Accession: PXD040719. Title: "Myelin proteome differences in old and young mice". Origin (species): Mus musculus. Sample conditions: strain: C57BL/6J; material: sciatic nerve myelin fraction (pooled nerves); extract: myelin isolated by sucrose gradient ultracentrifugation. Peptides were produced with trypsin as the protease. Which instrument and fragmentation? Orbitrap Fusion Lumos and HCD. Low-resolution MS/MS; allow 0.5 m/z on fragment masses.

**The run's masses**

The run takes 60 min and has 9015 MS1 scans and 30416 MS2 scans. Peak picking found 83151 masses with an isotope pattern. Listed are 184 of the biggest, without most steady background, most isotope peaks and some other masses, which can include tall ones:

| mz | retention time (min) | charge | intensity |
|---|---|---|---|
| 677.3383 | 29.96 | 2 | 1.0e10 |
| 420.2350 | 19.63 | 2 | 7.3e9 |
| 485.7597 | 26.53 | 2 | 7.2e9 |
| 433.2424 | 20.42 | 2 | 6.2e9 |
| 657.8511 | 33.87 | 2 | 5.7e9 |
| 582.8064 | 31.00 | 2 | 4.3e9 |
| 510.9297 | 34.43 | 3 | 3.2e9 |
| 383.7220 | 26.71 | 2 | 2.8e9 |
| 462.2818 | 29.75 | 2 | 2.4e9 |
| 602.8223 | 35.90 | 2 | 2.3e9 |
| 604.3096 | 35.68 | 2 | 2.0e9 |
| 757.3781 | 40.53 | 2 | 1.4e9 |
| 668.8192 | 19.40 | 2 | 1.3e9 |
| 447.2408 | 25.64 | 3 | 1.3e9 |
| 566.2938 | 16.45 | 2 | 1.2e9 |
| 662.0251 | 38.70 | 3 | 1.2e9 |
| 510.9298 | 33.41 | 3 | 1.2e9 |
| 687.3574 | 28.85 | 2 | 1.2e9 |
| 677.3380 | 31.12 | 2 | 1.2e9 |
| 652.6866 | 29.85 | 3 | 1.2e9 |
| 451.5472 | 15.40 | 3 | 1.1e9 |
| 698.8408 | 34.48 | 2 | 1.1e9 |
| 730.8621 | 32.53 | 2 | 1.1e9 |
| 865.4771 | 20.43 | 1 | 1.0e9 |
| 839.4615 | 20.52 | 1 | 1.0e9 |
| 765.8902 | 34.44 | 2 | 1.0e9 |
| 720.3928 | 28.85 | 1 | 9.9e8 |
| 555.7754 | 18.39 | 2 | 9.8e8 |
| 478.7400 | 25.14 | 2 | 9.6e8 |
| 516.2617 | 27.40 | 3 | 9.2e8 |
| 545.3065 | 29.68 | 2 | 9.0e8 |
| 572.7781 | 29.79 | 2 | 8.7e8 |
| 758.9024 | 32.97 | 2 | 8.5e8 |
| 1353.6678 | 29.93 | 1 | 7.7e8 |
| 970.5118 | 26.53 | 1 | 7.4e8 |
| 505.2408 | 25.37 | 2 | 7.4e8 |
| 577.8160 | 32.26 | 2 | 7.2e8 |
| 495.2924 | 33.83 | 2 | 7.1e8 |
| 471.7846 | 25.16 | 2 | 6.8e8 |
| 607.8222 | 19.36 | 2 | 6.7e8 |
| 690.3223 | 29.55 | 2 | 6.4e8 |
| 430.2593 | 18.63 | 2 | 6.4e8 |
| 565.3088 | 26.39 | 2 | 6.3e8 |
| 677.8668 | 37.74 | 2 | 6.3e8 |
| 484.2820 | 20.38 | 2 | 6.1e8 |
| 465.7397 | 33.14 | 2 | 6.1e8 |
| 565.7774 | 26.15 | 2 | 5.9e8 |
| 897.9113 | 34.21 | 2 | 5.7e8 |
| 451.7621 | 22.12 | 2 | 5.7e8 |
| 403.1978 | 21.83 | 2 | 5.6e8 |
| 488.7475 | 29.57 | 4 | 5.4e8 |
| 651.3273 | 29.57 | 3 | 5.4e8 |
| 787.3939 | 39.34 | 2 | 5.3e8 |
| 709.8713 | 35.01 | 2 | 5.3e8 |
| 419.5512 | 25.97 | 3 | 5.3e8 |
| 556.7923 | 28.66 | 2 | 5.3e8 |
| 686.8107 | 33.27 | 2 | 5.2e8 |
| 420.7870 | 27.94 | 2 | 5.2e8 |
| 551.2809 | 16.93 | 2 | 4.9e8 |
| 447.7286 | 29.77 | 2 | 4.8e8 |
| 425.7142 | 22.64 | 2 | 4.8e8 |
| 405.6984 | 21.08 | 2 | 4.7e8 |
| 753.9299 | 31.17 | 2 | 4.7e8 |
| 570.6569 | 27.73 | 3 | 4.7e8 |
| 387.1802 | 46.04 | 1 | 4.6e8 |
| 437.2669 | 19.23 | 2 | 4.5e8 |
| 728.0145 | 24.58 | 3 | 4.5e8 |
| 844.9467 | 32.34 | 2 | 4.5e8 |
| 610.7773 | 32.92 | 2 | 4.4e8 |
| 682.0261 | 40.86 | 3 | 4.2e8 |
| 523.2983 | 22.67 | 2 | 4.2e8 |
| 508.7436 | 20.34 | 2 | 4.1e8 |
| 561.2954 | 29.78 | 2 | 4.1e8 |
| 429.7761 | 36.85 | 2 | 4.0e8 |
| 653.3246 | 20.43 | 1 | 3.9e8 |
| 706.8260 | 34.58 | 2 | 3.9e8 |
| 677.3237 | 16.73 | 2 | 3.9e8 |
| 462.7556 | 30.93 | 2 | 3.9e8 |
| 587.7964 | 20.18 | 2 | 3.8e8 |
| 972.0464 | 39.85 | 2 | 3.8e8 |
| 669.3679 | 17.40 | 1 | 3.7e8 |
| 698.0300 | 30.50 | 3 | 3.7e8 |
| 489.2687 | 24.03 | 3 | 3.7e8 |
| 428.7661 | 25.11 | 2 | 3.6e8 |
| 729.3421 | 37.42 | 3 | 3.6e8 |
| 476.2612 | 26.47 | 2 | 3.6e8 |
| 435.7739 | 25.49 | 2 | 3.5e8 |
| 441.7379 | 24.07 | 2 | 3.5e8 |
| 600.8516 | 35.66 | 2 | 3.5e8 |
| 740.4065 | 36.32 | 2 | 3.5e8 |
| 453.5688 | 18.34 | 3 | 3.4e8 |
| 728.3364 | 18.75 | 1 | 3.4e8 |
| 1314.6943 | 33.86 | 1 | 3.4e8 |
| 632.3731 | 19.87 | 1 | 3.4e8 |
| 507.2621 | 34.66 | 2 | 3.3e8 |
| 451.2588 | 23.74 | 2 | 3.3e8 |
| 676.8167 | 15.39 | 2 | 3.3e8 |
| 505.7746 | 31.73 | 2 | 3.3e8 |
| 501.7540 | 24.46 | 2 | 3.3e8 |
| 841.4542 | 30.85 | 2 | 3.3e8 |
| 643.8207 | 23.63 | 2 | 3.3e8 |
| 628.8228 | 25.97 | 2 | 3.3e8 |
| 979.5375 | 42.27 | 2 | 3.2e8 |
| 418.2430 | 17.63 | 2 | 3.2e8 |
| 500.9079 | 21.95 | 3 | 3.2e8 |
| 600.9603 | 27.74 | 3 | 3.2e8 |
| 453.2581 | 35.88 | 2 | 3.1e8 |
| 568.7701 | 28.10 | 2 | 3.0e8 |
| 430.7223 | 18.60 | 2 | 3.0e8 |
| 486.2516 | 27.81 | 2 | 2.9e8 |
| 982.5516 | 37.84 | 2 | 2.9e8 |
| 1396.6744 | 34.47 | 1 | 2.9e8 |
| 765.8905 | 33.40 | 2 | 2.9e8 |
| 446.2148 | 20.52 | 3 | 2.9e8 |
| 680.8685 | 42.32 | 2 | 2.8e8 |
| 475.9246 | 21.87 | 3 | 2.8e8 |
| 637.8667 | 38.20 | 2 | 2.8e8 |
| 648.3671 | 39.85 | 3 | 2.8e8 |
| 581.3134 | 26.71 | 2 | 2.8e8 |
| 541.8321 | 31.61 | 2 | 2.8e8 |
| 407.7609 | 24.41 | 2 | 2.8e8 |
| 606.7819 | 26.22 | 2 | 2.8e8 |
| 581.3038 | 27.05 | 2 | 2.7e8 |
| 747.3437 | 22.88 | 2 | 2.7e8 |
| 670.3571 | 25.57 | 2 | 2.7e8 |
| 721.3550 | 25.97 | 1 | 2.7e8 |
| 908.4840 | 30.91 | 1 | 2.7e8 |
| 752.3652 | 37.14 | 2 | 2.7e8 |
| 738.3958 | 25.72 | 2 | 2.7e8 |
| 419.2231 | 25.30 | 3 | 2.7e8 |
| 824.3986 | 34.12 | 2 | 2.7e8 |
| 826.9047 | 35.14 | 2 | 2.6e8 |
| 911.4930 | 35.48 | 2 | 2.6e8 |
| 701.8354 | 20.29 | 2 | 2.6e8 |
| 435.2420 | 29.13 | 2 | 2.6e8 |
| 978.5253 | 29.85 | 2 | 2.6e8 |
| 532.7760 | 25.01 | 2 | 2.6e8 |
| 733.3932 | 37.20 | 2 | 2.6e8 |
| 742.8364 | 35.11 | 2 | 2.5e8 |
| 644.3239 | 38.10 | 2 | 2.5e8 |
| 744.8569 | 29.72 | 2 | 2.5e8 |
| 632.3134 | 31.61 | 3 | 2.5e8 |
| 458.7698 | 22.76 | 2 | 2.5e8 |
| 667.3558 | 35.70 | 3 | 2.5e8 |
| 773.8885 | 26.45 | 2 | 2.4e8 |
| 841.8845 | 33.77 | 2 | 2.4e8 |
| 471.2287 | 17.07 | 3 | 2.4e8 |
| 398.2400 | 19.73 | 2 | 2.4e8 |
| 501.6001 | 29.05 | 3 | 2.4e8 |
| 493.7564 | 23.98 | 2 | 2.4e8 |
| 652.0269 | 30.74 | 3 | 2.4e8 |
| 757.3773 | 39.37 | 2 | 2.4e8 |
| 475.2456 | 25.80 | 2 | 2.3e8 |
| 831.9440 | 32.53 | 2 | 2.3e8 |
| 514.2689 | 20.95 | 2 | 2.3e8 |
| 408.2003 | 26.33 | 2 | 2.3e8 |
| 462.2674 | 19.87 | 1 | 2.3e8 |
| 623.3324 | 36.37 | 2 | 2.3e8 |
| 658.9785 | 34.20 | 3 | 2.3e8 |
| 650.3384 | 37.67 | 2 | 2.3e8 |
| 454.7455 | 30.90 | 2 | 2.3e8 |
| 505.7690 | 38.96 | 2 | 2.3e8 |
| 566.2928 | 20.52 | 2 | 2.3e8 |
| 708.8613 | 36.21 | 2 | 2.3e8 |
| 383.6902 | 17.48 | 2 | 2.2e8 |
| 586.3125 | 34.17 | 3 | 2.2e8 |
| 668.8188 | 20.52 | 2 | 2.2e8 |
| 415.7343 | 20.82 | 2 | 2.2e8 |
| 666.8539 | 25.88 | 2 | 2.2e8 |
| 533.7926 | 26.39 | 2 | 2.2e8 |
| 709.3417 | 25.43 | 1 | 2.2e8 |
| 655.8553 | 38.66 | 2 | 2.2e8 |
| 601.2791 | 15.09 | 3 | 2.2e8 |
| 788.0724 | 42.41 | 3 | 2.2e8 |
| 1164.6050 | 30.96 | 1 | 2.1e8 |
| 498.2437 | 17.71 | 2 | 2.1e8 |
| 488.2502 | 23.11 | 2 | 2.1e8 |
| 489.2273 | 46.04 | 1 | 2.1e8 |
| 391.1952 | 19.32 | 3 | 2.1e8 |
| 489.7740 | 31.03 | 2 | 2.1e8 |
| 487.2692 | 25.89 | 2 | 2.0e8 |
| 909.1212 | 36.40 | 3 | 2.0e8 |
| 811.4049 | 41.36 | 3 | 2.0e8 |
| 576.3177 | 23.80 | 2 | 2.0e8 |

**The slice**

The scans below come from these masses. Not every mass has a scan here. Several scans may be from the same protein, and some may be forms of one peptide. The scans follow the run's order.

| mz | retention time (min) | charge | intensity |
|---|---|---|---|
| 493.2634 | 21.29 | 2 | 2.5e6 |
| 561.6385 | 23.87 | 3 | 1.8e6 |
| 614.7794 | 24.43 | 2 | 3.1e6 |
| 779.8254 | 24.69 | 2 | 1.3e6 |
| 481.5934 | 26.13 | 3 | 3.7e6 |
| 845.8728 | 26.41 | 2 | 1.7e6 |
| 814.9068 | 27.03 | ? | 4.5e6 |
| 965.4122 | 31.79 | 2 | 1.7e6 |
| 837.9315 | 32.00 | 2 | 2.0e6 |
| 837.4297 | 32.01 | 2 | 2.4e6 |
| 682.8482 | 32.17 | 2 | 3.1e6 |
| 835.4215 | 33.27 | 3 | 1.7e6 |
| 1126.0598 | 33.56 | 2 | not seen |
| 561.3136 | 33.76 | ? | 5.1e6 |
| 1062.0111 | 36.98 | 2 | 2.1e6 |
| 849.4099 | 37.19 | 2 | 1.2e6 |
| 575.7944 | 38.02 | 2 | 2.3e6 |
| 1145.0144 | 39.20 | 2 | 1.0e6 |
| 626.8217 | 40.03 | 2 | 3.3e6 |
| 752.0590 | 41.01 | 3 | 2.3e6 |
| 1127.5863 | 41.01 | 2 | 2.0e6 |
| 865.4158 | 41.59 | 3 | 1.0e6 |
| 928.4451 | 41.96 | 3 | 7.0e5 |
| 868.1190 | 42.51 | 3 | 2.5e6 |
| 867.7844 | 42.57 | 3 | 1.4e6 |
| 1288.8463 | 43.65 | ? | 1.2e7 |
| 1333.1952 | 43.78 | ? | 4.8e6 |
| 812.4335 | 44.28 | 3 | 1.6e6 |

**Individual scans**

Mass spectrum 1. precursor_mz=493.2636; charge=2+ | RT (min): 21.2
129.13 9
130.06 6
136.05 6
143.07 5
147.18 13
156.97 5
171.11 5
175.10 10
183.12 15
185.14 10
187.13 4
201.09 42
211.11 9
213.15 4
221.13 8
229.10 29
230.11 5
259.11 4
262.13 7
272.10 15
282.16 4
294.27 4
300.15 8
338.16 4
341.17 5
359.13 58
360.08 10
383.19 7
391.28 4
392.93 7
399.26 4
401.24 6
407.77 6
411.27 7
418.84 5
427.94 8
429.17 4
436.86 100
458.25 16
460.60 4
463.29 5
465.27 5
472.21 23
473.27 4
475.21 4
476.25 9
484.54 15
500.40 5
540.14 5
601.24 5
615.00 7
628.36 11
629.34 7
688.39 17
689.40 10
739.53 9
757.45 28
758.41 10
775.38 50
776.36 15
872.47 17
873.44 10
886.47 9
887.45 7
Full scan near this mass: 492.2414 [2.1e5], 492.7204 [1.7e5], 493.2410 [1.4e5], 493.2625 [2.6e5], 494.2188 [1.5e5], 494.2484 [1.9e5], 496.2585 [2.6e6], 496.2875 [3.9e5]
Sequence: VEEGIVPDK - near certain
From: Titin (Ttn, A2ASS6)
Assignments:
mz,ion
129.13,y1-H2O
147.18,y1
201.09,a2
211.11,b2-H2O
229.10,b2
262.13,y2
359.13,y3
360.08,y3 iso1
458.25,y4
484.54,precursor-H2O^2
628.36,y6
757.45,y7
758.41,y7 iso1
886.47,y8
887.45,y8 iso1

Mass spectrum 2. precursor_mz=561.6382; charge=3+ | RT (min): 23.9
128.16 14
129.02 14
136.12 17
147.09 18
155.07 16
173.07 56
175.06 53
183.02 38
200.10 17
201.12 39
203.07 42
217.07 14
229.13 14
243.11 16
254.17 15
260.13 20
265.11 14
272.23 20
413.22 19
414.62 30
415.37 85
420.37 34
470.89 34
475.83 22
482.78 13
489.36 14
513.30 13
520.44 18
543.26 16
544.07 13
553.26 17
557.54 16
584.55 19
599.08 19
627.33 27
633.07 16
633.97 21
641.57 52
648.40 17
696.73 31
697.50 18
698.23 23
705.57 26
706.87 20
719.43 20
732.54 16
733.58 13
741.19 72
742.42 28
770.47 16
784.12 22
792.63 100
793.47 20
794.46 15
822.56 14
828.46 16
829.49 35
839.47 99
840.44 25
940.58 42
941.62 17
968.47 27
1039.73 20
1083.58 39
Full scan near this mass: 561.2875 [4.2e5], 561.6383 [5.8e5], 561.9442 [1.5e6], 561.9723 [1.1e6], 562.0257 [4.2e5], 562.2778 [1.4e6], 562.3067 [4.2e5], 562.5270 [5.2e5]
Sequence: VCAQNQVGIGRPAELK - near certain
From: Titin (Ttn, A2ASS6)
Assignments:
mz,ion
147.09,y1
175.06,a2
203.07,b2
260.13,y2
470.89,y9^2 or y13^3
520.44,y10^2
557.54,y5
584.55,y11^2
627.33,b6-NH3
641.57,y12^2
705.57,y13^2
741.19,y14^2
770.47,y7
792.63,y15^2
940.58,y9
941.62,y9 iso1
1039.73,y10

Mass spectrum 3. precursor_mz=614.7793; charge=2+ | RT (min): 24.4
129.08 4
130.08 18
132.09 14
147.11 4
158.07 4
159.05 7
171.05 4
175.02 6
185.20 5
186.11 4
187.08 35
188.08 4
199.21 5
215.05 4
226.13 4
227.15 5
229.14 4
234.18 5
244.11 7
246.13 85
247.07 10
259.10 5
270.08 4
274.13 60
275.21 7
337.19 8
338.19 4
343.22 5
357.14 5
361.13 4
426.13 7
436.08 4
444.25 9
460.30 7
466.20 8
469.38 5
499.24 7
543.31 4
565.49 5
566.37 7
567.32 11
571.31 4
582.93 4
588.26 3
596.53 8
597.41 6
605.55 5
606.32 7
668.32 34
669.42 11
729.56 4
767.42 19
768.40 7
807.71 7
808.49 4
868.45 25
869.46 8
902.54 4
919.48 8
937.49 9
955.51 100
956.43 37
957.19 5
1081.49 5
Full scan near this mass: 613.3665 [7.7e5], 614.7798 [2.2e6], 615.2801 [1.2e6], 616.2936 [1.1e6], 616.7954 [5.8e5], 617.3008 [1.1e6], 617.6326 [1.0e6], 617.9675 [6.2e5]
Sequence: SWSTVTTECSK - near certain
From: Titin (Ttn, A2ASS6)
Assignments:
mz,ion
129.08,y1-H2O
130.08,y1-NH3
147.11,y1
159.05,imm(W)
234.18,y2
246.13,a2
274.13,b2
337.19,y3
343.22,b3-H2O
361.13,b3
444.25,b4-H2O
466.20,y4
543.31,b5-H2O
567.32,y5
571.31,y10^2
668.32,y6
669.42,y6 iso1
767.42,y7
768.40,y7 iso1
868.45,y8
869.46,y8 iso1
937.49,y9-H2O
955.51,y9
956.43,y9 iso1

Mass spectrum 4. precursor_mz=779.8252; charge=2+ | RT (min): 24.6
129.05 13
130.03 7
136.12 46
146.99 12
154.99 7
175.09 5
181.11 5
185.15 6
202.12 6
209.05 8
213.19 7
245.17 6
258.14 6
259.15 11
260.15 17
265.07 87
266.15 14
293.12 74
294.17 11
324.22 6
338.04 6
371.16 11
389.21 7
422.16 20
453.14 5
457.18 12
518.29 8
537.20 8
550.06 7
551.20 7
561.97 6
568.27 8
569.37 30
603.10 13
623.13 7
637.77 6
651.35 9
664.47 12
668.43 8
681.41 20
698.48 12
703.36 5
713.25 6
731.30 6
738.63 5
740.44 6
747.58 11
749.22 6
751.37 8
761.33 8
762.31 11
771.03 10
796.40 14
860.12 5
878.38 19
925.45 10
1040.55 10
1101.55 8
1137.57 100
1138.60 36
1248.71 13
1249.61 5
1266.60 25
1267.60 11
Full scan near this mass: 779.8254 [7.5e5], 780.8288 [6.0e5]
Sequence: YEEPDEDYEEIK - near certain
From: Titin (Ttn, A2ASS6)
Assignments:
mz,ion
129.05,y1-H2O
146.99,y1
260.15,y2
265.07,a2
293.12,b2
371.16,y3-H2O
389.21,y3
422.16,b3
518.29,y4
569.37,y9^2
681.41,y5
698.48,y11^2
771.03,precursor-H2O^2
796.40,y6
878.38,b7
925.45,y7
1040.55,y8
1137.57,y9
1138.60,y9 iso1
1266.60,y10
1267.60,y10 iso1

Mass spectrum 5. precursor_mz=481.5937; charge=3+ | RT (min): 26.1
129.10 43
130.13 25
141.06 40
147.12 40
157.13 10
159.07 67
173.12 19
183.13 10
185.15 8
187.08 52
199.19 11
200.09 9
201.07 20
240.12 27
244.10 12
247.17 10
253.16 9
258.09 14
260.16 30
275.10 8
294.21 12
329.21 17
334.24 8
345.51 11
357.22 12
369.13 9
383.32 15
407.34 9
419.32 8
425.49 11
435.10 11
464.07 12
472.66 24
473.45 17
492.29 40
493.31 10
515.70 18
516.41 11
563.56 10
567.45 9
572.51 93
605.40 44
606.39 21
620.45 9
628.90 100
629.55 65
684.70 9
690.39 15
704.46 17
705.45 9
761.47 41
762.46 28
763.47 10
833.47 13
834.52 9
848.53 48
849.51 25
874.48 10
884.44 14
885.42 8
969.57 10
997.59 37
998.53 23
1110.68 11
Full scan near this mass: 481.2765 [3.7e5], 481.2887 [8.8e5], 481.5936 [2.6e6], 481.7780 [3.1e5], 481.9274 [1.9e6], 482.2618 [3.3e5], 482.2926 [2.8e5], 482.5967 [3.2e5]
Sequence: GELLRPSPTCEIK - near certain
From: Titin (Ttn, A2ASS6)
Assignments:
mz,ion
129.10,y1-H2O
147.12,y1
159.07,a2
187.08,b2
260.16,y2
492.29,y4
493.31,y4 iso1
515.70,y9^2
572.51,y10^2
628.90,y11^2
690.39,y6
874.48,y8

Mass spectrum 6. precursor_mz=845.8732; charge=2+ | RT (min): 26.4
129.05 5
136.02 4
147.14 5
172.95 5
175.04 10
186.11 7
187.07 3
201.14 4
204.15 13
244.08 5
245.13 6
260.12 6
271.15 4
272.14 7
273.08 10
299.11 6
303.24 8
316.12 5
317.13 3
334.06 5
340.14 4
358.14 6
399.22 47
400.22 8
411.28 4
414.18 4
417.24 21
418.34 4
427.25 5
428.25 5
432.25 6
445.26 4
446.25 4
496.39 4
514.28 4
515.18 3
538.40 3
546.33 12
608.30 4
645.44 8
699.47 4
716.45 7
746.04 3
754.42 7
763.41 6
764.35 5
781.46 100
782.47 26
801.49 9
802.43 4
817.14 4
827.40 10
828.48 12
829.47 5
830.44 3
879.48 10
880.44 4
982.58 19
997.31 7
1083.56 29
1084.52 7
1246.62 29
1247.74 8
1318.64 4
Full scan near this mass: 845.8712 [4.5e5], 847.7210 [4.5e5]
Sequence: GDSGQYTCYAVNEVGK - near certain
From: Titin (Ttn, A2ASS6)
Assignments:
mz,ion
129.05,y1-H2O
136.02,imm(Y)
147.14,y1
172.95,b2
186.11,y2-H2O
204.15,y2
260.12,b3
299.11,b4-H2O
303.24,y3
317.13,b4
414.18,y4-H2O
417.24,a5
427.25,b5-H2O
432.25,y4
445.26,b5
546.33,y5
608.30,b6
645.44,y6
699.47,y7-NH3
716.45,y7
879.48,y8
880.44,y8 iso1
982.58,y9
1083.56,y10
1084.52,y10 iso1
1246.62,y11
1247.74,y11 iso1

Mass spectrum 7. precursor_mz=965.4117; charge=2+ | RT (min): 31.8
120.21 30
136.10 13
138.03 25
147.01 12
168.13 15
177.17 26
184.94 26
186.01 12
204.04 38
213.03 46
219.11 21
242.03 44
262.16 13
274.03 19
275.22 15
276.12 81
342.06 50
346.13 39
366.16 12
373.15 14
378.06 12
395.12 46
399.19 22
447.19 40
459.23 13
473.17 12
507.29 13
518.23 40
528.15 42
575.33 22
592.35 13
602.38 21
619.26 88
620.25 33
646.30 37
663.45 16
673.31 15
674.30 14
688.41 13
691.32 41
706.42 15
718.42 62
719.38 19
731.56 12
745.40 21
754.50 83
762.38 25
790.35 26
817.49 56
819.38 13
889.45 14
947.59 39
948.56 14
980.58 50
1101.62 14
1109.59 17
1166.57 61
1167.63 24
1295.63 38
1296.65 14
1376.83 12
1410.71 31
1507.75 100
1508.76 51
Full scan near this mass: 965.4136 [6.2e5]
Sequence: DCGFPDEGEYVVTAGQDK - near certain
From: Titin (Ttn, A2ASS6)
Assignments:
mz,ion
120.21,imm(F)
136.10,imm(Y)
147.01,y1
219.11,b2
262.16,y2
276.12,b3
373.15,y3-NH3
447.19,y4
518.23,y5
602.38,y6-NH3
619.26,y6
620.25,y6 iso1
718.42,y7
719.38,y7 iso1
745.40,y14-H2O^2
754.50,y14^2
817.49,y8
980.58,y9
1109.59,y10
1166.57,y11
1167.63,y11 iso1
1295.63,y12
1296.65,y12 iso1
1410.71,y13
1507.75,y14
1508.76,y14 iso1

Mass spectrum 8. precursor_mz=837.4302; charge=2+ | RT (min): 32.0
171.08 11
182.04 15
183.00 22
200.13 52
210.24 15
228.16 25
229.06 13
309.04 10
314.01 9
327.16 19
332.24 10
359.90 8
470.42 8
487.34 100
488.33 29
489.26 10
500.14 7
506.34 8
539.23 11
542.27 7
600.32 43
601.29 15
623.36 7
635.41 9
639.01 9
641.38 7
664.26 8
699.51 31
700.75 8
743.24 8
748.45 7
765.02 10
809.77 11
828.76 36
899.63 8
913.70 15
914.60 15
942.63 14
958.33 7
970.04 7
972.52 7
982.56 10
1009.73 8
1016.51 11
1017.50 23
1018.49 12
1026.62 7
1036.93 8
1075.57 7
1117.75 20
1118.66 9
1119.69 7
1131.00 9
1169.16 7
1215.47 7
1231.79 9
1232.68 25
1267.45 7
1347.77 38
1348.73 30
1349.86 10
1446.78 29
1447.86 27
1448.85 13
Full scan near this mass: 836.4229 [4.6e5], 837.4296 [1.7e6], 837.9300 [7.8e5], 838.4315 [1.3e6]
Sequence: QVVDDTCTLVIPQSR - near certain
From: Titin (Ttn, A2ASS6)
Assignments:
mz,ion
200.13,a2
210.24,b2-H2O
228.16,b2
327.16,b3
487.34,y4
488.33,y4 iso1
539.23,b5-H2O
600.32,y5
601.29,y5 iso1
641.38,b6-NH3
699.51,y6
743.24,b7-H2O
828.76,precursor-H2O^2
913.70,y8
958.33,b9-NH3
1016.51,y9
1117.75,y10
1118.66,y10 iso1
1232.68,y11
1347.77,y12
1348.73,y12 iso1
1446.78,y13
1447.86,y13 iso1

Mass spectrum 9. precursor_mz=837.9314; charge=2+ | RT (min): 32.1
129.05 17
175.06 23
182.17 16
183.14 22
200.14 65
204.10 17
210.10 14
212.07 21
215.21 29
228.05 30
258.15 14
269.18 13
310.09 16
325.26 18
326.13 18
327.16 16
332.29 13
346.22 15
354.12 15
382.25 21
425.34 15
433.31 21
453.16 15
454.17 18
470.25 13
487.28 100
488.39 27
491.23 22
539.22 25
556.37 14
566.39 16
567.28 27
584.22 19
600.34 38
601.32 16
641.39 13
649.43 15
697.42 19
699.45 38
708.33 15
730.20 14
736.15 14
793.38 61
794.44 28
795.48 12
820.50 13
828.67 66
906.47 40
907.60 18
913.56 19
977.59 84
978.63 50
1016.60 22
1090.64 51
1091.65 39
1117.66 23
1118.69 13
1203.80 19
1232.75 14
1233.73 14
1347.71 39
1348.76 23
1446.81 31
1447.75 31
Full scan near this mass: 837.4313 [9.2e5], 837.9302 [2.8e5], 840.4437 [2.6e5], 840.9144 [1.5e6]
Sequence: QVVDDTCTLVIPQSR with an M+1 precursor - near certain
From: Titin (Ttn, A2ASS6)
Assignments:
mz,ion
175.06,y1
200.14,a2
210.10,b2-H2O
228.05,b2
425.34,b4-NH3
470.25,y4-NH3
487.28,y4
488.39,y4 iso1
539.22,b5-H2O
600.34,y5
601.32,y5 iso1
641.39,b6-NH3
699.45,y6
828.67,precursor-H2O^2
913.56,y8
1016.60,y9
1117.66,y10
1118.69,y10 iso1
1232.75,y11
1347.71,y12
1348.76,y12 iso1
1446.81,y13
1447.75,y13 iso1

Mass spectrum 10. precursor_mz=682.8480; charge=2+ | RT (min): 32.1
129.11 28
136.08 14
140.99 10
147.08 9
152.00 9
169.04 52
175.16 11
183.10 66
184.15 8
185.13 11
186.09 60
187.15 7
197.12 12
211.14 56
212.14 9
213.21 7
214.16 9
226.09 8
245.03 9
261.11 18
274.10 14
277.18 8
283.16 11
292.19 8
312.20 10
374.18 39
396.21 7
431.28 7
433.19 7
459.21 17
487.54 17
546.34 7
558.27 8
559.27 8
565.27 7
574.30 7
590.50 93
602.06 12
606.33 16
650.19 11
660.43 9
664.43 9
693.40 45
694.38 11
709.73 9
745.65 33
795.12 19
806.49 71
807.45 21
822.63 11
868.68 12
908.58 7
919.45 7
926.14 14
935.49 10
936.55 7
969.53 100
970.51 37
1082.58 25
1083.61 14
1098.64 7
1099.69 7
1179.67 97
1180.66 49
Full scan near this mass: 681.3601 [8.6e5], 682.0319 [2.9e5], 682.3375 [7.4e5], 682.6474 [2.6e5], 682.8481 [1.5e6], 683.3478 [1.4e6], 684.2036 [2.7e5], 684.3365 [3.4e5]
Sequence: GQPLYLSCELNK - near certain
From: Titin (Ttn, A2ASS6)
Assignments:
mz,ion
129.11,y1-H2O
136.08,imm(Y)
147.08,y1
169.04,b2-NH3
186.09,b2
261.11,y2
283.16,b3
374.18,y3
396.21,b4
559.27,b5
590.50,y10^2
606.33,y5
693.40,y6
694.38,y6 iso1
806.49,y7
807.45,y7 iso1
969.53,y8
970.51,y8 iso1
1082.58,y9
1083.61,y9 iso1
1179.67,y10
1180.66,y10 iso1

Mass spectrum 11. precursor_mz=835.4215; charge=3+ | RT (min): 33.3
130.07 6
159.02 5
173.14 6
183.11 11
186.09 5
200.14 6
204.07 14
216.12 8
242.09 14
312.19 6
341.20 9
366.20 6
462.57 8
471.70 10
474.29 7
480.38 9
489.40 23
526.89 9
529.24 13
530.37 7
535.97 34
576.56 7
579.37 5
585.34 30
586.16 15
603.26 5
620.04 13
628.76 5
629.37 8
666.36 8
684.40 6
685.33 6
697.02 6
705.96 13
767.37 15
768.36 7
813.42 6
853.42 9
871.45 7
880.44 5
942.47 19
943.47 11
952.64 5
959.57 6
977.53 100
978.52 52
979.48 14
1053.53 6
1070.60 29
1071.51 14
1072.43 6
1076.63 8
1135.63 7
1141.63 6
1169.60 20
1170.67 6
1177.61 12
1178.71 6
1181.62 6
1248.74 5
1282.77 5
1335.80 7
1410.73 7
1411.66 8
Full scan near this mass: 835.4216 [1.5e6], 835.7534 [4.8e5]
Sequence: ETSRPNWAQVSATVPITSCTVEK - near certain
From: Titin (Ttn, A2ASS6)
Assignments:
mz,ion
130.07,y1-NH3
159.02,imm(W)
471.70,b8^2
474.29,b4
489.40,y9^2
526.89,b9-H2O^2
535.97,b9^2
579.37,y5
585.34,b10^2
620.04,b11-H2O^2
628.76,b11^2
666.36,y6
705.96,b13-H2O^2
767.37,y7
768.36,y7 iso1
853.42,b7-H2O
871.45,b7
880.44,y8
942.47,b8
943.47,b8 iso1
959.57,y9-H2O
977.53,y9
978.52,y9 iso1
1053.53,b9-NH3
1070.60,b9
1071.51,b9 iso1
1076.63,y10
1141.63,a10
1169.60,b10
1177.61,y11
1178.71,y11 iso1
1248.74,y12
1335.80,y13
1410.73,b13-H2O
1411.66,b13-NH3

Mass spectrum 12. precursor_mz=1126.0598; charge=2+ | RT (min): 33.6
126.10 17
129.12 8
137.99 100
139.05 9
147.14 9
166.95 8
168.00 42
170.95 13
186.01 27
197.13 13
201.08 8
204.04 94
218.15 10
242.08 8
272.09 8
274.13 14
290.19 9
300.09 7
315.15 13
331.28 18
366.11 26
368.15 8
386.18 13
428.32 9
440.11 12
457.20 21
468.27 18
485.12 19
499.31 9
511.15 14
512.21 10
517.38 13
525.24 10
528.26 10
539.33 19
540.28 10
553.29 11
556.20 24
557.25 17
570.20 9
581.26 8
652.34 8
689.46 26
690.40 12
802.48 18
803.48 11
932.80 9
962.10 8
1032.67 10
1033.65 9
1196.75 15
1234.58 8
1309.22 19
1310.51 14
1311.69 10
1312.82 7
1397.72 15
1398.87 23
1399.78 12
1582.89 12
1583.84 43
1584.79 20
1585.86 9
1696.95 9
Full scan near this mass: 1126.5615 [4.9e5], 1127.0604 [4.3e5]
Sequence: VAAENAIGQSDYTEIGDSVLAK - near certain
From: Titin (Ttn, A2ASS6)
Assignments:
mz,ion
129.12,y1-H2O
147.14,y1
170.95,b2
201.08,y2-NH3
218.15,y2
242.08,b3
331.28,y3
457.20,a5
468.27,b5-NH3
485.12,b5
499.31,y5-H2O
517.38,y5
528.26,a6
539.33,b6-NH3
556.20,b6
652.34,b7-NH3
689.46,y7
690.40,y7 iso1
802.48,y8
803.48,y8 iso1
1032.67,y10
1310.51,y12
1311.69,y12 iso1
1397.72,y13
1582.89,y15

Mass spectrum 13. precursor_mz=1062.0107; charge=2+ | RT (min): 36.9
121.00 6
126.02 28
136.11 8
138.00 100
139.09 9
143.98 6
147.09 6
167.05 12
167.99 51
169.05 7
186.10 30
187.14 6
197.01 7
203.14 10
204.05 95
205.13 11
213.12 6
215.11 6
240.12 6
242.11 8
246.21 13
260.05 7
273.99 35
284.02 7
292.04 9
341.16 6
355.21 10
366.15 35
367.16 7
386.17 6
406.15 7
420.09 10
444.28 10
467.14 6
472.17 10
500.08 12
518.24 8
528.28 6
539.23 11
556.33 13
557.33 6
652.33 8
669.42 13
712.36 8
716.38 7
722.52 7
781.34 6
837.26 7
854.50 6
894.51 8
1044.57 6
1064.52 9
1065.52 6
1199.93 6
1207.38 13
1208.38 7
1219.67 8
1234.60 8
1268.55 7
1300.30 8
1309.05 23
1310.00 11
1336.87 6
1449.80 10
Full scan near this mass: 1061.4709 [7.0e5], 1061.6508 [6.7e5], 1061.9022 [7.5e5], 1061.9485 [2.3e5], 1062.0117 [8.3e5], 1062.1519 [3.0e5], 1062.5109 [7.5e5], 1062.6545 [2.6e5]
Against scan 12, this peptide measures about 128.10 Da lighter. Shared peaks include that scan's b3 and b6. Moved by the same mass: scan 12's y3 to 203.14 (y2 here).
Sequence: VAAENAIGQSDYTEIGDSVLA - very likely
From: Titin (Ttn, A2ASS6)
Assignments:
mz,ion
136.11,imm(Y)
203.14,y2
242.11,b3
467.14,b5-H2O
528.28,a6
539.23,b6-NH3
556.33,b6
557.33,b6 iso1
652.33,b7-NH3
669.42,b7
837.26,b9-NH3
854.50,b9
1219.67,b12
1449.80,b14

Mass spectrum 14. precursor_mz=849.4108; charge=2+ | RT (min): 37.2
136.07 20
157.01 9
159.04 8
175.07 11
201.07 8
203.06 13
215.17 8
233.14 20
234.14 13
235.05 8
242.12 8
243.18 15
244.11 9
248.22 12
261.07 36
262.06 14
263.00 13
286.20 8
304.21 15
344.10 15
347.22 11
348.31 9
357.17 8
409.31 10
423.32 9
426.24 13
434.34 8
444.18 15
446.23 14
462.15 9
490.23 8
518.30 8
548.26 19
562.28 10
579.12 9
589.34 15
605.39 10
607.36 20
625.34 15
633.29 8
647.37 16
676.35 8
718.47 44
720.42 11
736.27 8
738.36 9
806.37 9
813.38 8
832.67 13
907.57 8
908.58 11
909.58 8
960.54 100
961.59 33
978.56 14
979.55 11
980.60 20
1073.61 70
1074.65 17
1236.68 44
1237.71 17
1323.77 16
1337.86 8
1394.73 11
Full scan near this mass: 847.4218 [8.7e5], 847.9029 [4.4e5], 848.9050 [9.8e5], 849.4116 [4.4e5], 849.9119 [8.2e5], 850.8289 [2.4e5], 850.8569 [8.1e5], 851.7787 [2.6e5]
Sequence: SDTGTYIIEAVNVCGR - near certain
From: Titin (Ttn, A2ASS6)
Assignments:
mz,ion
136.07,imm(Y)
175.07,a2 or y1
203.06,b2
215.17,y2-NH3
286.20,b3-H2O
304.21,b3
434.34,y4
444.18,b5-H2O
462.15,b5
548.26,y5
607.36,b6-H2O
625.34,b6
647.37,y6
718.47,y7
720.42,b7-H2O
738.36,b7
960.54,y9
961.59,y9 iso1
980.60,b9
1073.61,y10
1074.65,y10 iso1
1236.68,y11
1237.71,y11 iso1
1337.86,y12
1394.73,y13

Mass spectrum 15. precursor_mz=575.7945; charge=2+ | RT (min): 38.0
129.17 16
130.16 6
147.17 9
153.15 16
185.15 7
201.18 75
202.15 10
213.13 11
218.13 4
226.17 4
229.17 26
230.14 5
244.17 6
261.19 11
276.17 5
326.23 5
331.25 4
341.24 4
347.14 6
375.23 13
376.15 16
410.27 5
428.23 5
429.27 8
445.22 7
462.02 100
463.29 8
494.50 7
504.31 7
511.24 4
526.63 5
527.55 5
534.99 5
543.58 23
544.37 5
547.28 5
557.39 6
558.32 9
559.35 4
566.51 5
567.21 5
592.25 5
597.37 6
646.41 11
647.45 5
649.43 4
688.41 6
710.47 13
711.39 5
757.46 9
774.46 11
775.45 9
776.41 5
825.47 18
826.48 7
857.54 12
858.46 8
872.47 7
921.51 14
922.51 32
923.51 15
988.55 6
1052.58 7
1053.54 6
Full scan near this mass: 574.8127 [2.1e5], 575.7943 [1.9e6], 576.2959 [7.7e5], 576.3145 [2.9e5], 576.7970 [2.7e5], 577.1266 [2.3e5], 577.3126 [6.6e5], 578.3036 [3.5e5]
Sequence: DLPDLCYLAK - near certain
From: Titin (Ttn, A2ASS6)
Assignments:
mz,ion
129.17,y1-H2O
147.17,y1
201.18,a2
218.13,y2
229.17,b2
326.23,b3
331.25,y3
462.02,y8^2
597.37,y5
710.47,y6
711.39,y6 iso1
825.47,y7
826.48,y7 iso1
922.51,y8
923.51,y8 iso1

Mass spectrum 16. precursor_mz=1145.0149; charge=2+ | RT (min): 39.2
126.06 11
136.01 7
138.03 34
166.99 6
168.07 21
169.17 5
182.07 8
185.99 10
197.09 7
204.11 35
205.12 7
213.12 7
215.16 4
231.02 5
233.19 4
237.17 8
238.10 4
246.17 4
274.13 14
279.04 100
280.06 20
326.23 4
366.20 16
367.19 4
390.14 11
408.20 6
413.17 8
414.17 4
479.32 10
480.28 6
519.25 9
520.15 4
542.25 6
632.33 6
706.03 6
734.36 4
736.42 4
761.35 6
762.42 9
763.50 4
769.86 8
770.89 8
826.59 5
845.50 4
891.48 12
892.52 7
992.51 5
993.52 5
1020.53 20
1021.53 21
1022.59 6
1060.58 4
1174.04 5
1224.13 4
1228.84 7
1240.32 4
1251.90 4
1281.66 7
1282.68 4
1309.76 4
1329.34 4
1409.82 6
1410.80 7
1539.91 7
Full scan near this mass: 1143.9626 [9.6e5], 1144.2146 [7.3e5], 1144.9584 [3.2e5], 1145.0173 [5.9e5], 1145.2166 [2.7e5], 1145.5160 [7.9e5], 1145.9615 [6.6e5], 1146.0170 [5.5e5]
Sequence: VHIEPWEEPYEELETEPY - near certain
From: Titin (Ttn, A2ASS6)
Assignments:
mz,ion
136.01,imm(Y)
182.07,y1
237.17,b2
279.04,y2
390.14,y3-H2O
408.20,y3
479.32,b4
762.42,b6
763.50,b6 iso1
891.48,b7
892.52,b7 iso1
992.51,a8
1020.53,b8

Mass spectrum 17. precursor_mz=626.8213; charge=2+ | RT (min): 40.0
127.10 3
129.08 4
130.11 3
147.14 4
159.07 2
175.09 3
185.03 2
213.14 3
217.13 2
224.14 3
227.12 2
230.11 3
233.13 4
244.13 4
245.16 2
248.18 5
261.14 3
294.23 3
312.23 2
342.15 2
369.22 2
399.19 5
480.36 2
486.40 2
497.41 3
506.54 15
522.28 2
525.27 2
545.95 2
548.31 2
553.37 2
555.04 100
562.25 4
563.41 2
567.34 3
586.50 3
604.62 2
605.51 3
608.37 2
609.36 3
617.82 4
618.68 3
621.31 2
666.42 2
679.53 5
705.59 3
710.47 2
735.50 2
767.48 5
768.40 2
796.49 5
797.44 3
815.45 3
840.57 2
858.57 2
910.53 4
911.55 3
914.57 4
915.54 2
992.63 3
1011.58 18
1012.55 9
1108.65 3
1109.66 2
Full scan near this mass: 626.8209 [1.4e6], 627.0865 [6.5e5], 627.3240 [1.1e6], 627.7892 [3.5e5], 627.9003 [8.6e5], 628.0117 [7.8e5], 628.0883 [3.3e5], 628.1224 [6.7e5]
Sequence: GSPPFTVSWFK - near certain
From: Titin (Ttn, A2ASS6)
Assignments:
mz,ion
127.10,b2-H2O
147.14,y1
159.07,imm(W)
224.14,b3-H2O
294.23,y2
480.36,y3
486.40,b5
506.54,y8^2
555.04,y9^2
567.34,y4
666.42,y5
767.48,y6
768.40,y6 iso1
914.57,y7
915.54,y7 iso1
1011.58,y8
1012.55,y8 iso1
1108.65,y9
1109.66,y9 iso1

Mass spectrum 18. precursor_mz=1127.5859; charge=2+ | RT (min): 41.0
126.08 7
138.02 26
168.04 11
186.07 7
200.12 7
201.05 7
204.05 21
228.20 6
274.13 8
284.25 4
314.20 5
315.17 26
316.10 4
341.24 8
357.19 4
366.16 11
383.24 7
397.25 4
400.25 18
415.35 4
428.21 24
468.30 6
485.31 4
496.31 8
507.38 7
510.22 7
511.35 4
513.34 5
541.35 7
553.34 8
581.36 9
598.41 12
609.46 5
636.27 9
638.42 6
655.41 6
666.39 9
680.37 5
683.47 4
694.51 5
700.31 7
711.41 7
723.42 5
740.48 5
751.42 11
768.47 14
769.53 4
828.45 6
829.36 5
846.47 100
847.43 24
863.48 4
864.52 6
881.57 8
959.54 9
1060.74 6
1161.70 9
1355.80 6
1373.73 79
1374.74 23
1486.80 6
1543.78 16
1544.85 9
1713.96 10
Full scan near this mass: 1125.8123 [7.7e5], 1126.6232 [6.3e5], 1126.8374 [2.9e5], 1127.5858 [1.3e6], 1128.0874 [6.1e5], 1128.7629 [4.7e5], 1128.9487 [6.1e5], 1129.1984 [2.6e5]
Sequence: AENIIGLGLPDTTIPIECQEK - near certain
From: Titin (Ttn, A2ASS6)
Assignments:
mz,ion
315.17,b3
400.25,a4
428.21,b4
507.38,y4
513.34,a5
541.35,b5
581.36,b6-NH3
598.41,b6
636.27,y5
683.47,a7
694.51,b7-NH3
711.41,b7
740.48,a8
751.42,b8-NH3
768.47,b8
769.53,b8 iso1
828.45,y7-H2O
846.47,y7
847.43,y7 iso1
863.48,b9-H2O
864.52,b9-NH3
881.57,b9
959.54,y8
1060.74,y9
1161.70,y10
1355.80,y12-H2O
1373.73,y12
1374.74,y12 iso1
1486.80,y13
1543.78,y14
1544.85,y14 iso1
1713.96,y16

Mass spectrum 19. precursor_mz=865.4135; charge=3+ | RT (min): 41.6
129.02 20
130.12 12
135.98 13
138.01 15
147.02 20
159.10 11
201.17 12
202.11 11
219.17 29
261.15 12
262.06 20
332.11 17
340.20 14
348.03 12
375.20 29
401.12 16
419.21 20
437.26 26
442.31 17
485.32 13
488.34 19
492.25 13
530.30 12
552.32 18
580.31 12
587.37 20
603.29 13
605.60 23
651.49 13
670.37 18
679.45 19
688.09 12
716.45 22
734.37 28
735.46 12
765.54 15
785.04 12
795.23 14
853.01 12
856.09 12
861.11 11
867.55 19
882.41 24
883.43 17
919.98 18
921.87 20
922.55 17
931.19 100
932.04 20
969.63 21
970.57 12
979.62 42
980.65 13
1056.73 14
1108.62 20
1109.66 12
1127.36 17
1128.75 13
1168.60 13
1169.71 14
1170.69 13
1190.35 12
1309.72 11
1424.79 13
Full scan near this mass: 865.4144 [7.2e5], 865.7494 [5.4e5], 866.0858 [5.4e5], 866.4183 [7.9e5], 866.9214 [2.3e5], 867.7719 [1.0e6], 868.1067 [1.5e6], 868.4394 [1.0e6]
Sequence: AM[+15.9949]LSWEPPLEDGGSEITNYIIDK - near certain
From: Titin (Ttn, A2ASS6)
Assignments:
mz,ion
135.98,imm(Y)
147.02,y1
159.10,imm(W)
201.17,b2-H2O
219.17,b2
262.06,y2
332.11,b3
375.20,y3
401.12,b4-H2O
419.21,b4
488.34,y4
587.37,b5-H2O
651.49,y5
734.37,b6
735.46,b6 iso1
765.54,y6
856.09,b16-H2O^2
882.41,y16^2
931.19,y17^2
979.62,y8
980.65,y8 iso1
1108.62,y9
1109.66,y9 iso1
1309.72,y12
1424.79,y13

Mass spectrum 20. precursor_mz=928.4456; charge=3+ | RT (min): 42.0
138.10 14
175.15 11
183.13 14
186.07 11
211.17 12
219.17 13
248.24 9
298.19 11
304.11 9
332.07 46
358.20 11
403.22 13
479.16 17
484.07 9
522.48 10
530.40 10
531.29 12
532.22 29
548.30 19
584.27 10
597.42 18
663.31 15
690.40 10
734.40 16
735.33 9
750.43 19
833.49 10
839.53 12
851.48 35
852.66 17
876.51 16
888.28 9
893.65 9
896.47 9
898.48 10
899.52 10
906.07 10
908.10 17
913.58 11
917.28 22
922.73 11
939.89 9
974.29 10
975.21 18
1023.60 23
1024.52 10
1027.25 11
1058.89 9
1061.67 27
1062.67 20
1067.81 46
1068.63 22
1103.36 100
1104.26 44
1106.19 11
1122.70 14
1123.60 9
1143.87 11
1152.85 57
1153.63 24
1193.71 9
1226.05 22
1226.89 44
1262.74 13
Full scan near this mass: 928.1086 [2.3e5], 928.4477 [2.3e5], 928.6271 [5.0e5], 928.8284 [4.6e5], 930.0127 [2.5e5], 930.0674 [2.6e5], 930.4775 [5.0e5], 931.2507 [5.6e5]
Sequence: DCIFVAWDRPDSDGGSPITGYLIER with an M+1 precursor - near certain
From: Titin (Ttn, A2ASS6)
Assignments:
mz,ion
175.15,y1
219.17,b2
304.11,y2 or a3
332.07,b3
479.16,b4
530.40,y4
531.29,y9^2
750.43,y6
833.49,y7-H2O
851.48,y7
852.66,y7 iso1
917.28,y17^2
1061.67,y9
1062.67,y9 iso1
1067.81,y19^2
1103.36,y20^2
1152.85,y21^2
1226.05,y22^2
1262.74,y12

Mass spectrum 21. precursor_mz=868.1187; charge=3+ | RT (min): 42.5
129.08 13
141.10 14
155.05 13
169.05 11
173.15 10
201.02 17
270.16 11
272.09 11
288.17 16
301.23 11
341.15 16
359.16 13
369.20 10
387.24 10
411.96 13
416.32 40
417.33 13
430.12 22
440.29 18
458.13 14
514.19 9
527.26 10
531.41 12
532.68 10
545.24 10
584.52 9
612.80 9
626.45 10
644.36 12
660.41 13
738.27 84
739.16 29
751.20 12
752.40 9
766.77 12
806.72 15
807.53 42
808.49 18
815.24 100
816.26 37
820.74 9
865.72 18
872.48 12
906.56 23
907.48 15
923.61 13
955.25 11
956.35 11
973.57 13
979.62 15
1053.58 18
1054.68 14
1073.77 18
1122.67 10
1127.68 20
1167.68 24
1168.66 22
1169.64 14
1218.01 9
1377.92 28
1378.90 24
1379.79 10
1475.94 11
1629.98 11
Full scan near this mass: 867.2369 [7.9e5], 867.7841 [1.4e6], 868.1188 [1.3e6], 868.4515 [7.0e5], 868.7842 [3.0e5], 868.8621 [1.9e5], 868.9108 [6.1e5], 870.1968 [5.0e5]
Sequence: APCSVSVLDTPGPPIN[+0.9840]FVFEDIRK - toss-up; alternatively APCSVSVLDTPGPPINFVFEDIRK with an M+1 precursor - long shot
A deamidated peptide is hard to tell from a heavier isotope of the unmodified one.
From: Titin (Ttn, A2ASS6)
Assignments under the best match:
mz,ion
129.08,y1-H2O
141.10,a2
169.05,b2
272.09,b3
341.15,b4-H2O
359.16,b4
416.32,y3
417.33,y3 iso1
440.29,b5-H2O
458.13,b5
527.26,b6-H2O or y8^2
531.41,y4
545.24,b6
612.80,b13^2
644.36,b7
660.41,y5
738.27,y12^2
807.53,y6
808.49,y6 iso1
815.24,y14^2
872.48,b9
906.56,y7
907.48,y7 iso1
923.61,y16^2
973.57,b10
1053.58,y8
1054.68,y8 iso1
1122.67,y20^2
1127.68,b12
1168.66,y9
1169.64,y9 iso1
1218.01,y22^2
1475.94,y12
1629.98,y14

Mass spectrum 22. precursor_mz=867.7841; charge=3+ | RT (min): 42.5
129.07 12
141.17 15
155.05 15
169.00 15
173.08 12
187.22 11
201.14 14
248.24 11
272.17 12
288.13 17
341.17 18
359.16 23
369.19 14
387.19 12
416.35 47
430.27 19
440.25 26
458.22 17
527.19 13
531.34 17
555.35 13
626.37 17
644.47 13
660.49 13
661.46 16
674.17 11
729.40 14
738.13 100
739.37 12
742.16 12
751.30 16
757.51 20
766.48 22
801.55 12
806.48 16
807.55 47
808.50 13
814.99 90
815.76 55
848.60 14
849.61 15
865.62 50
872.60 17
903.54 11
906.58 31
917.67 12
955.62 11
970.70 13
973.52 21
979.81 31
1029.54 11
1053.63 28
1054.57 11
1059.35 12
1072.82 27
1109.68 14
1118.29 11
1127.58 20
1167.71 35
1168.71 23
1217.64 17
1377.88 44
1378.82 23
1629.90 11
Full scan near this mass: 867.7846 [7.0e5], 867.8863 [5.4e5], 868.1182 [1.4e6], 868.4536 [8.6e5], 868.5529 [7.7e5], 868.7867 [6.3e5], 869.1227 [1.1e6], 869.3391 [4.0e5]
Sequence: APCSVSVLDTPGPPINFVFEDIRK - near certain
From: Titin (Ttn, A2ASS6)
Assignments:
mz,ion
129.07,y1-H2O
141.17,a2
169.00,b2
272.17,b3
341.17,b4-H2O
359.16,b4
416.35,y3
430.27,a5
440.25,b5-H2O
458.22,b5
527.19,b6-H2O or y8^2
531.34,y4
555.35,b12-H2O^2
626.37,b7-H2O
644.47,b7
660.49,y5
661.46,b14^2
738.13,y12^2
757.51,b8 or y13-H2O^2
766.48,y13^2
807.55,y6
808.50,y6 iso1
814.99,y14^2
848.60,b17^2
865.62,y15^2
872.60,b9
906.58,y7
970.70,y17-H2O^2
973.52,b10
979.81,y17^2
1029.54,y18^2
1053.63,y8
1054.57,y8 iso1
1072.82,y19^2
1127.58,b12
1167.71,y9
1168.71,y9 iso1
1377.88,y11
1378.82,y11 iso1

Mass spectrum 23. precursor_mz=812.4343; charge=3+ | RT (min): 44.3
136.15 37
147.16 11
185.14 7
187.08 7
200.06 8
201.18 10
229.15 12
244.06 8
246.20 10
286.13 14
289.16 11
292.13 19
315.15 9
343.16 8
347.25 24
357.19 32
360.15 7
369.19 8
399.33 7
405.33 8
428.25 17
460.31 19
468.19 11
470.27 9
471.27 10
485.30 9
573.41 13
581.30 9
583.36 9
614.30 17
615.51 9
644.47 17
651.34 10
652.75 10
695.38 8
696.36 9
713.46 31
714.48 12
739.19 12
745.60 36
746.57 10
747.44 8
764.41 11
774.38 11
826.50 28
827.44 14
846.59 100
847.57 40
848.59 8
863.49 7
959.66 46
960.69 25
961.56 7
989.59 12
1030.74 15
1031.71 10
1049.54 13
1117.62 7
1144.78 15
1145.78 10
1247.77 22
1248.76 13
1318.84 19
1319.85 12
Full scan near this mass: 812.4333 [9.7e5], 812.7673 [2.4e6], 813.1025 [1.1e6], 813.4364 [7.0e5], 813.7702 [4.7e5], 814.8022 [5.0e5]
Sequence: LDQAGEVLYQACNAITTAILTVK - near certain
From: Titin (Ttn, A2ASS6)
Assignments:
mz,ion
136.15,imm(Y)
147.16,y1
201.18,a2
229.15,b2
246.20,y2
347.25,y3
357.19,b3
428.25,b4
460.31,y4
468.19,b5-NH3
485.30,b5
573.41,y5
614.30,b6
644.47,y6
695.38,b7-H2O
696.36,b7-NH3
713.46,b7
714.48,b7 iso1
739.19,b14^2
745.60,y7
746.57,y7 iso1
826.50,b8
827.44,b8 iso1
846.59,y8
847.57,y8 iso1
959.66,y9
960.69,y9 iso1
989.59,b9
1030.74,y10
1031.71,y10 iso1
1117.62,b10
1144.78,y11
1145.78,y11 iso1
1247.77,y12
1248.76,y12 iso1
1318.84,y13
1319.85,y13 iso1

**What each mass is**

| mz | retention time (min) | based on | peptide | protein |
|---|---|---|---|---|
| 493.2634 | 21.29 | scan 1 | VEEGIVPDK | Ttn |
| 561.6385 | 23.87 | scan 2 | VCAQNQVGIGRPAELK | Ttn |
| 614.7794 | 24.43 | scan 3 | SWSTVTTECSK | Ttn |
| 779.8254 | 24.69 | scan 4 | YEEPDEDYEEIK | Ttn |
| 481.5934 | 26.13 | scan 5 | GELLRPSPTCEIK | Ttn |
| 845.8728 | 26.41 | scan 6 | GDSGQYTCYAVNEVGK | Ttn |
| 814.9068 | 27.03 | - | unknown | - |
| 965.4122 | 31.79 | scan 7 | DCGFPDEGEYVVTAGQDK | Ttn |
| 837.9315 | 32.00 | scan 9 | QVVDDTCTLVIPQSR with an M+1 precursor | Ttn |
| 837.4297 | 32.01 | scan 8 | QVVDDTCTLVIPQSR | Ttn |
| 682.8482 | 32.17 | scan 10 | GQPLYLSCELNK | Ttn |
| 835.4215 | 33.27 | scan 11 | ETSRPNWAQVSATVPITSCTVEK | Ttn |
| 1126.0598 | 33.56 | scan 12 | VAAENAIGQSDYTEIGDSVLAK | Ttn |
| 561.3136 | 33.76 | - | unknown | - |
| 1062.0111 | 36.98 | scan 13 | VAAENAIGQSDYTEIGDSVLA | Ttn |
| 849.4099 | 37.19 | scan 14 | SDTGTYIIEAVNVCGR | Ttn |
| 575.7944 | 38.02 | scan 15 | DLPDLCYLAK | Ttn |
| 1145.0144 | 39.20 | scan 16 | VHIEPWEEPYEELETEPY | Ttn |
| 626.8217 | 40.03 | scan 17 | GSPPFTVSWFK | Ttn |
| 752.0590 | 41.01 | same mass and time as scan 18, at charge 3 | AENIIGLGLPDTTIPIECQEK | Ttn |
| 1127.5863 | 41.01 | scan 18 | AENIIGLGLPDTTIPIECQEK | Ttn |
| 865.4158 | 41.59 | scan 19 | AM[+15.9949]LSWEPPLEDGGSEITNYIIDK | Ttn |
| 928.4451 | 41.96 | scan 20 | DCIFVAWDRPDSDGGSPITGYLIER with an M+1 precursor | Ttn |
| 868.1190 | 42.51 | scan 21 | APCSVSVLDTPGPPIN[+0.9840]FVFEDIRK (uncertain) | Ttn |
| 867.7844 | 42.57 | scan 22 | APCSVSVLDTPGPPINFVFEDIRK | Ttn |
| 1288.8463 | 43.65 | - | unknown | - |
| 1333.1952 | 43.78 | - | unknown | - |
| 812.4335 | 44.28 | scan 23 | LDQAGEVLYQACNAITTAILTVK | Ttn |

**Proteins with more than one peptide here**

- Scans 1, 2, 3, 4, 5, 6, 7, 8, 9, 10, 11, 12, 13, 14, 15, 16, 17, 18, 19, 20, 21, 22 and 23: 21 peptides of Titin (Ttn, A2ASS6). These scans cover residues 8688-8698, 9106-9121, 9955-9972, 9981-9992, 13016-13027, 13222-13234, 13249-13271, 14583-14600, 15545-15560, 15946-15967, 16135-16143, 16581-16604, 17962-17976, 19273-19293, 20366-20381, 20895-20919, 21194-21216, 21218-21240, 21621-21631 and 21775-21784 of its 35213 residues.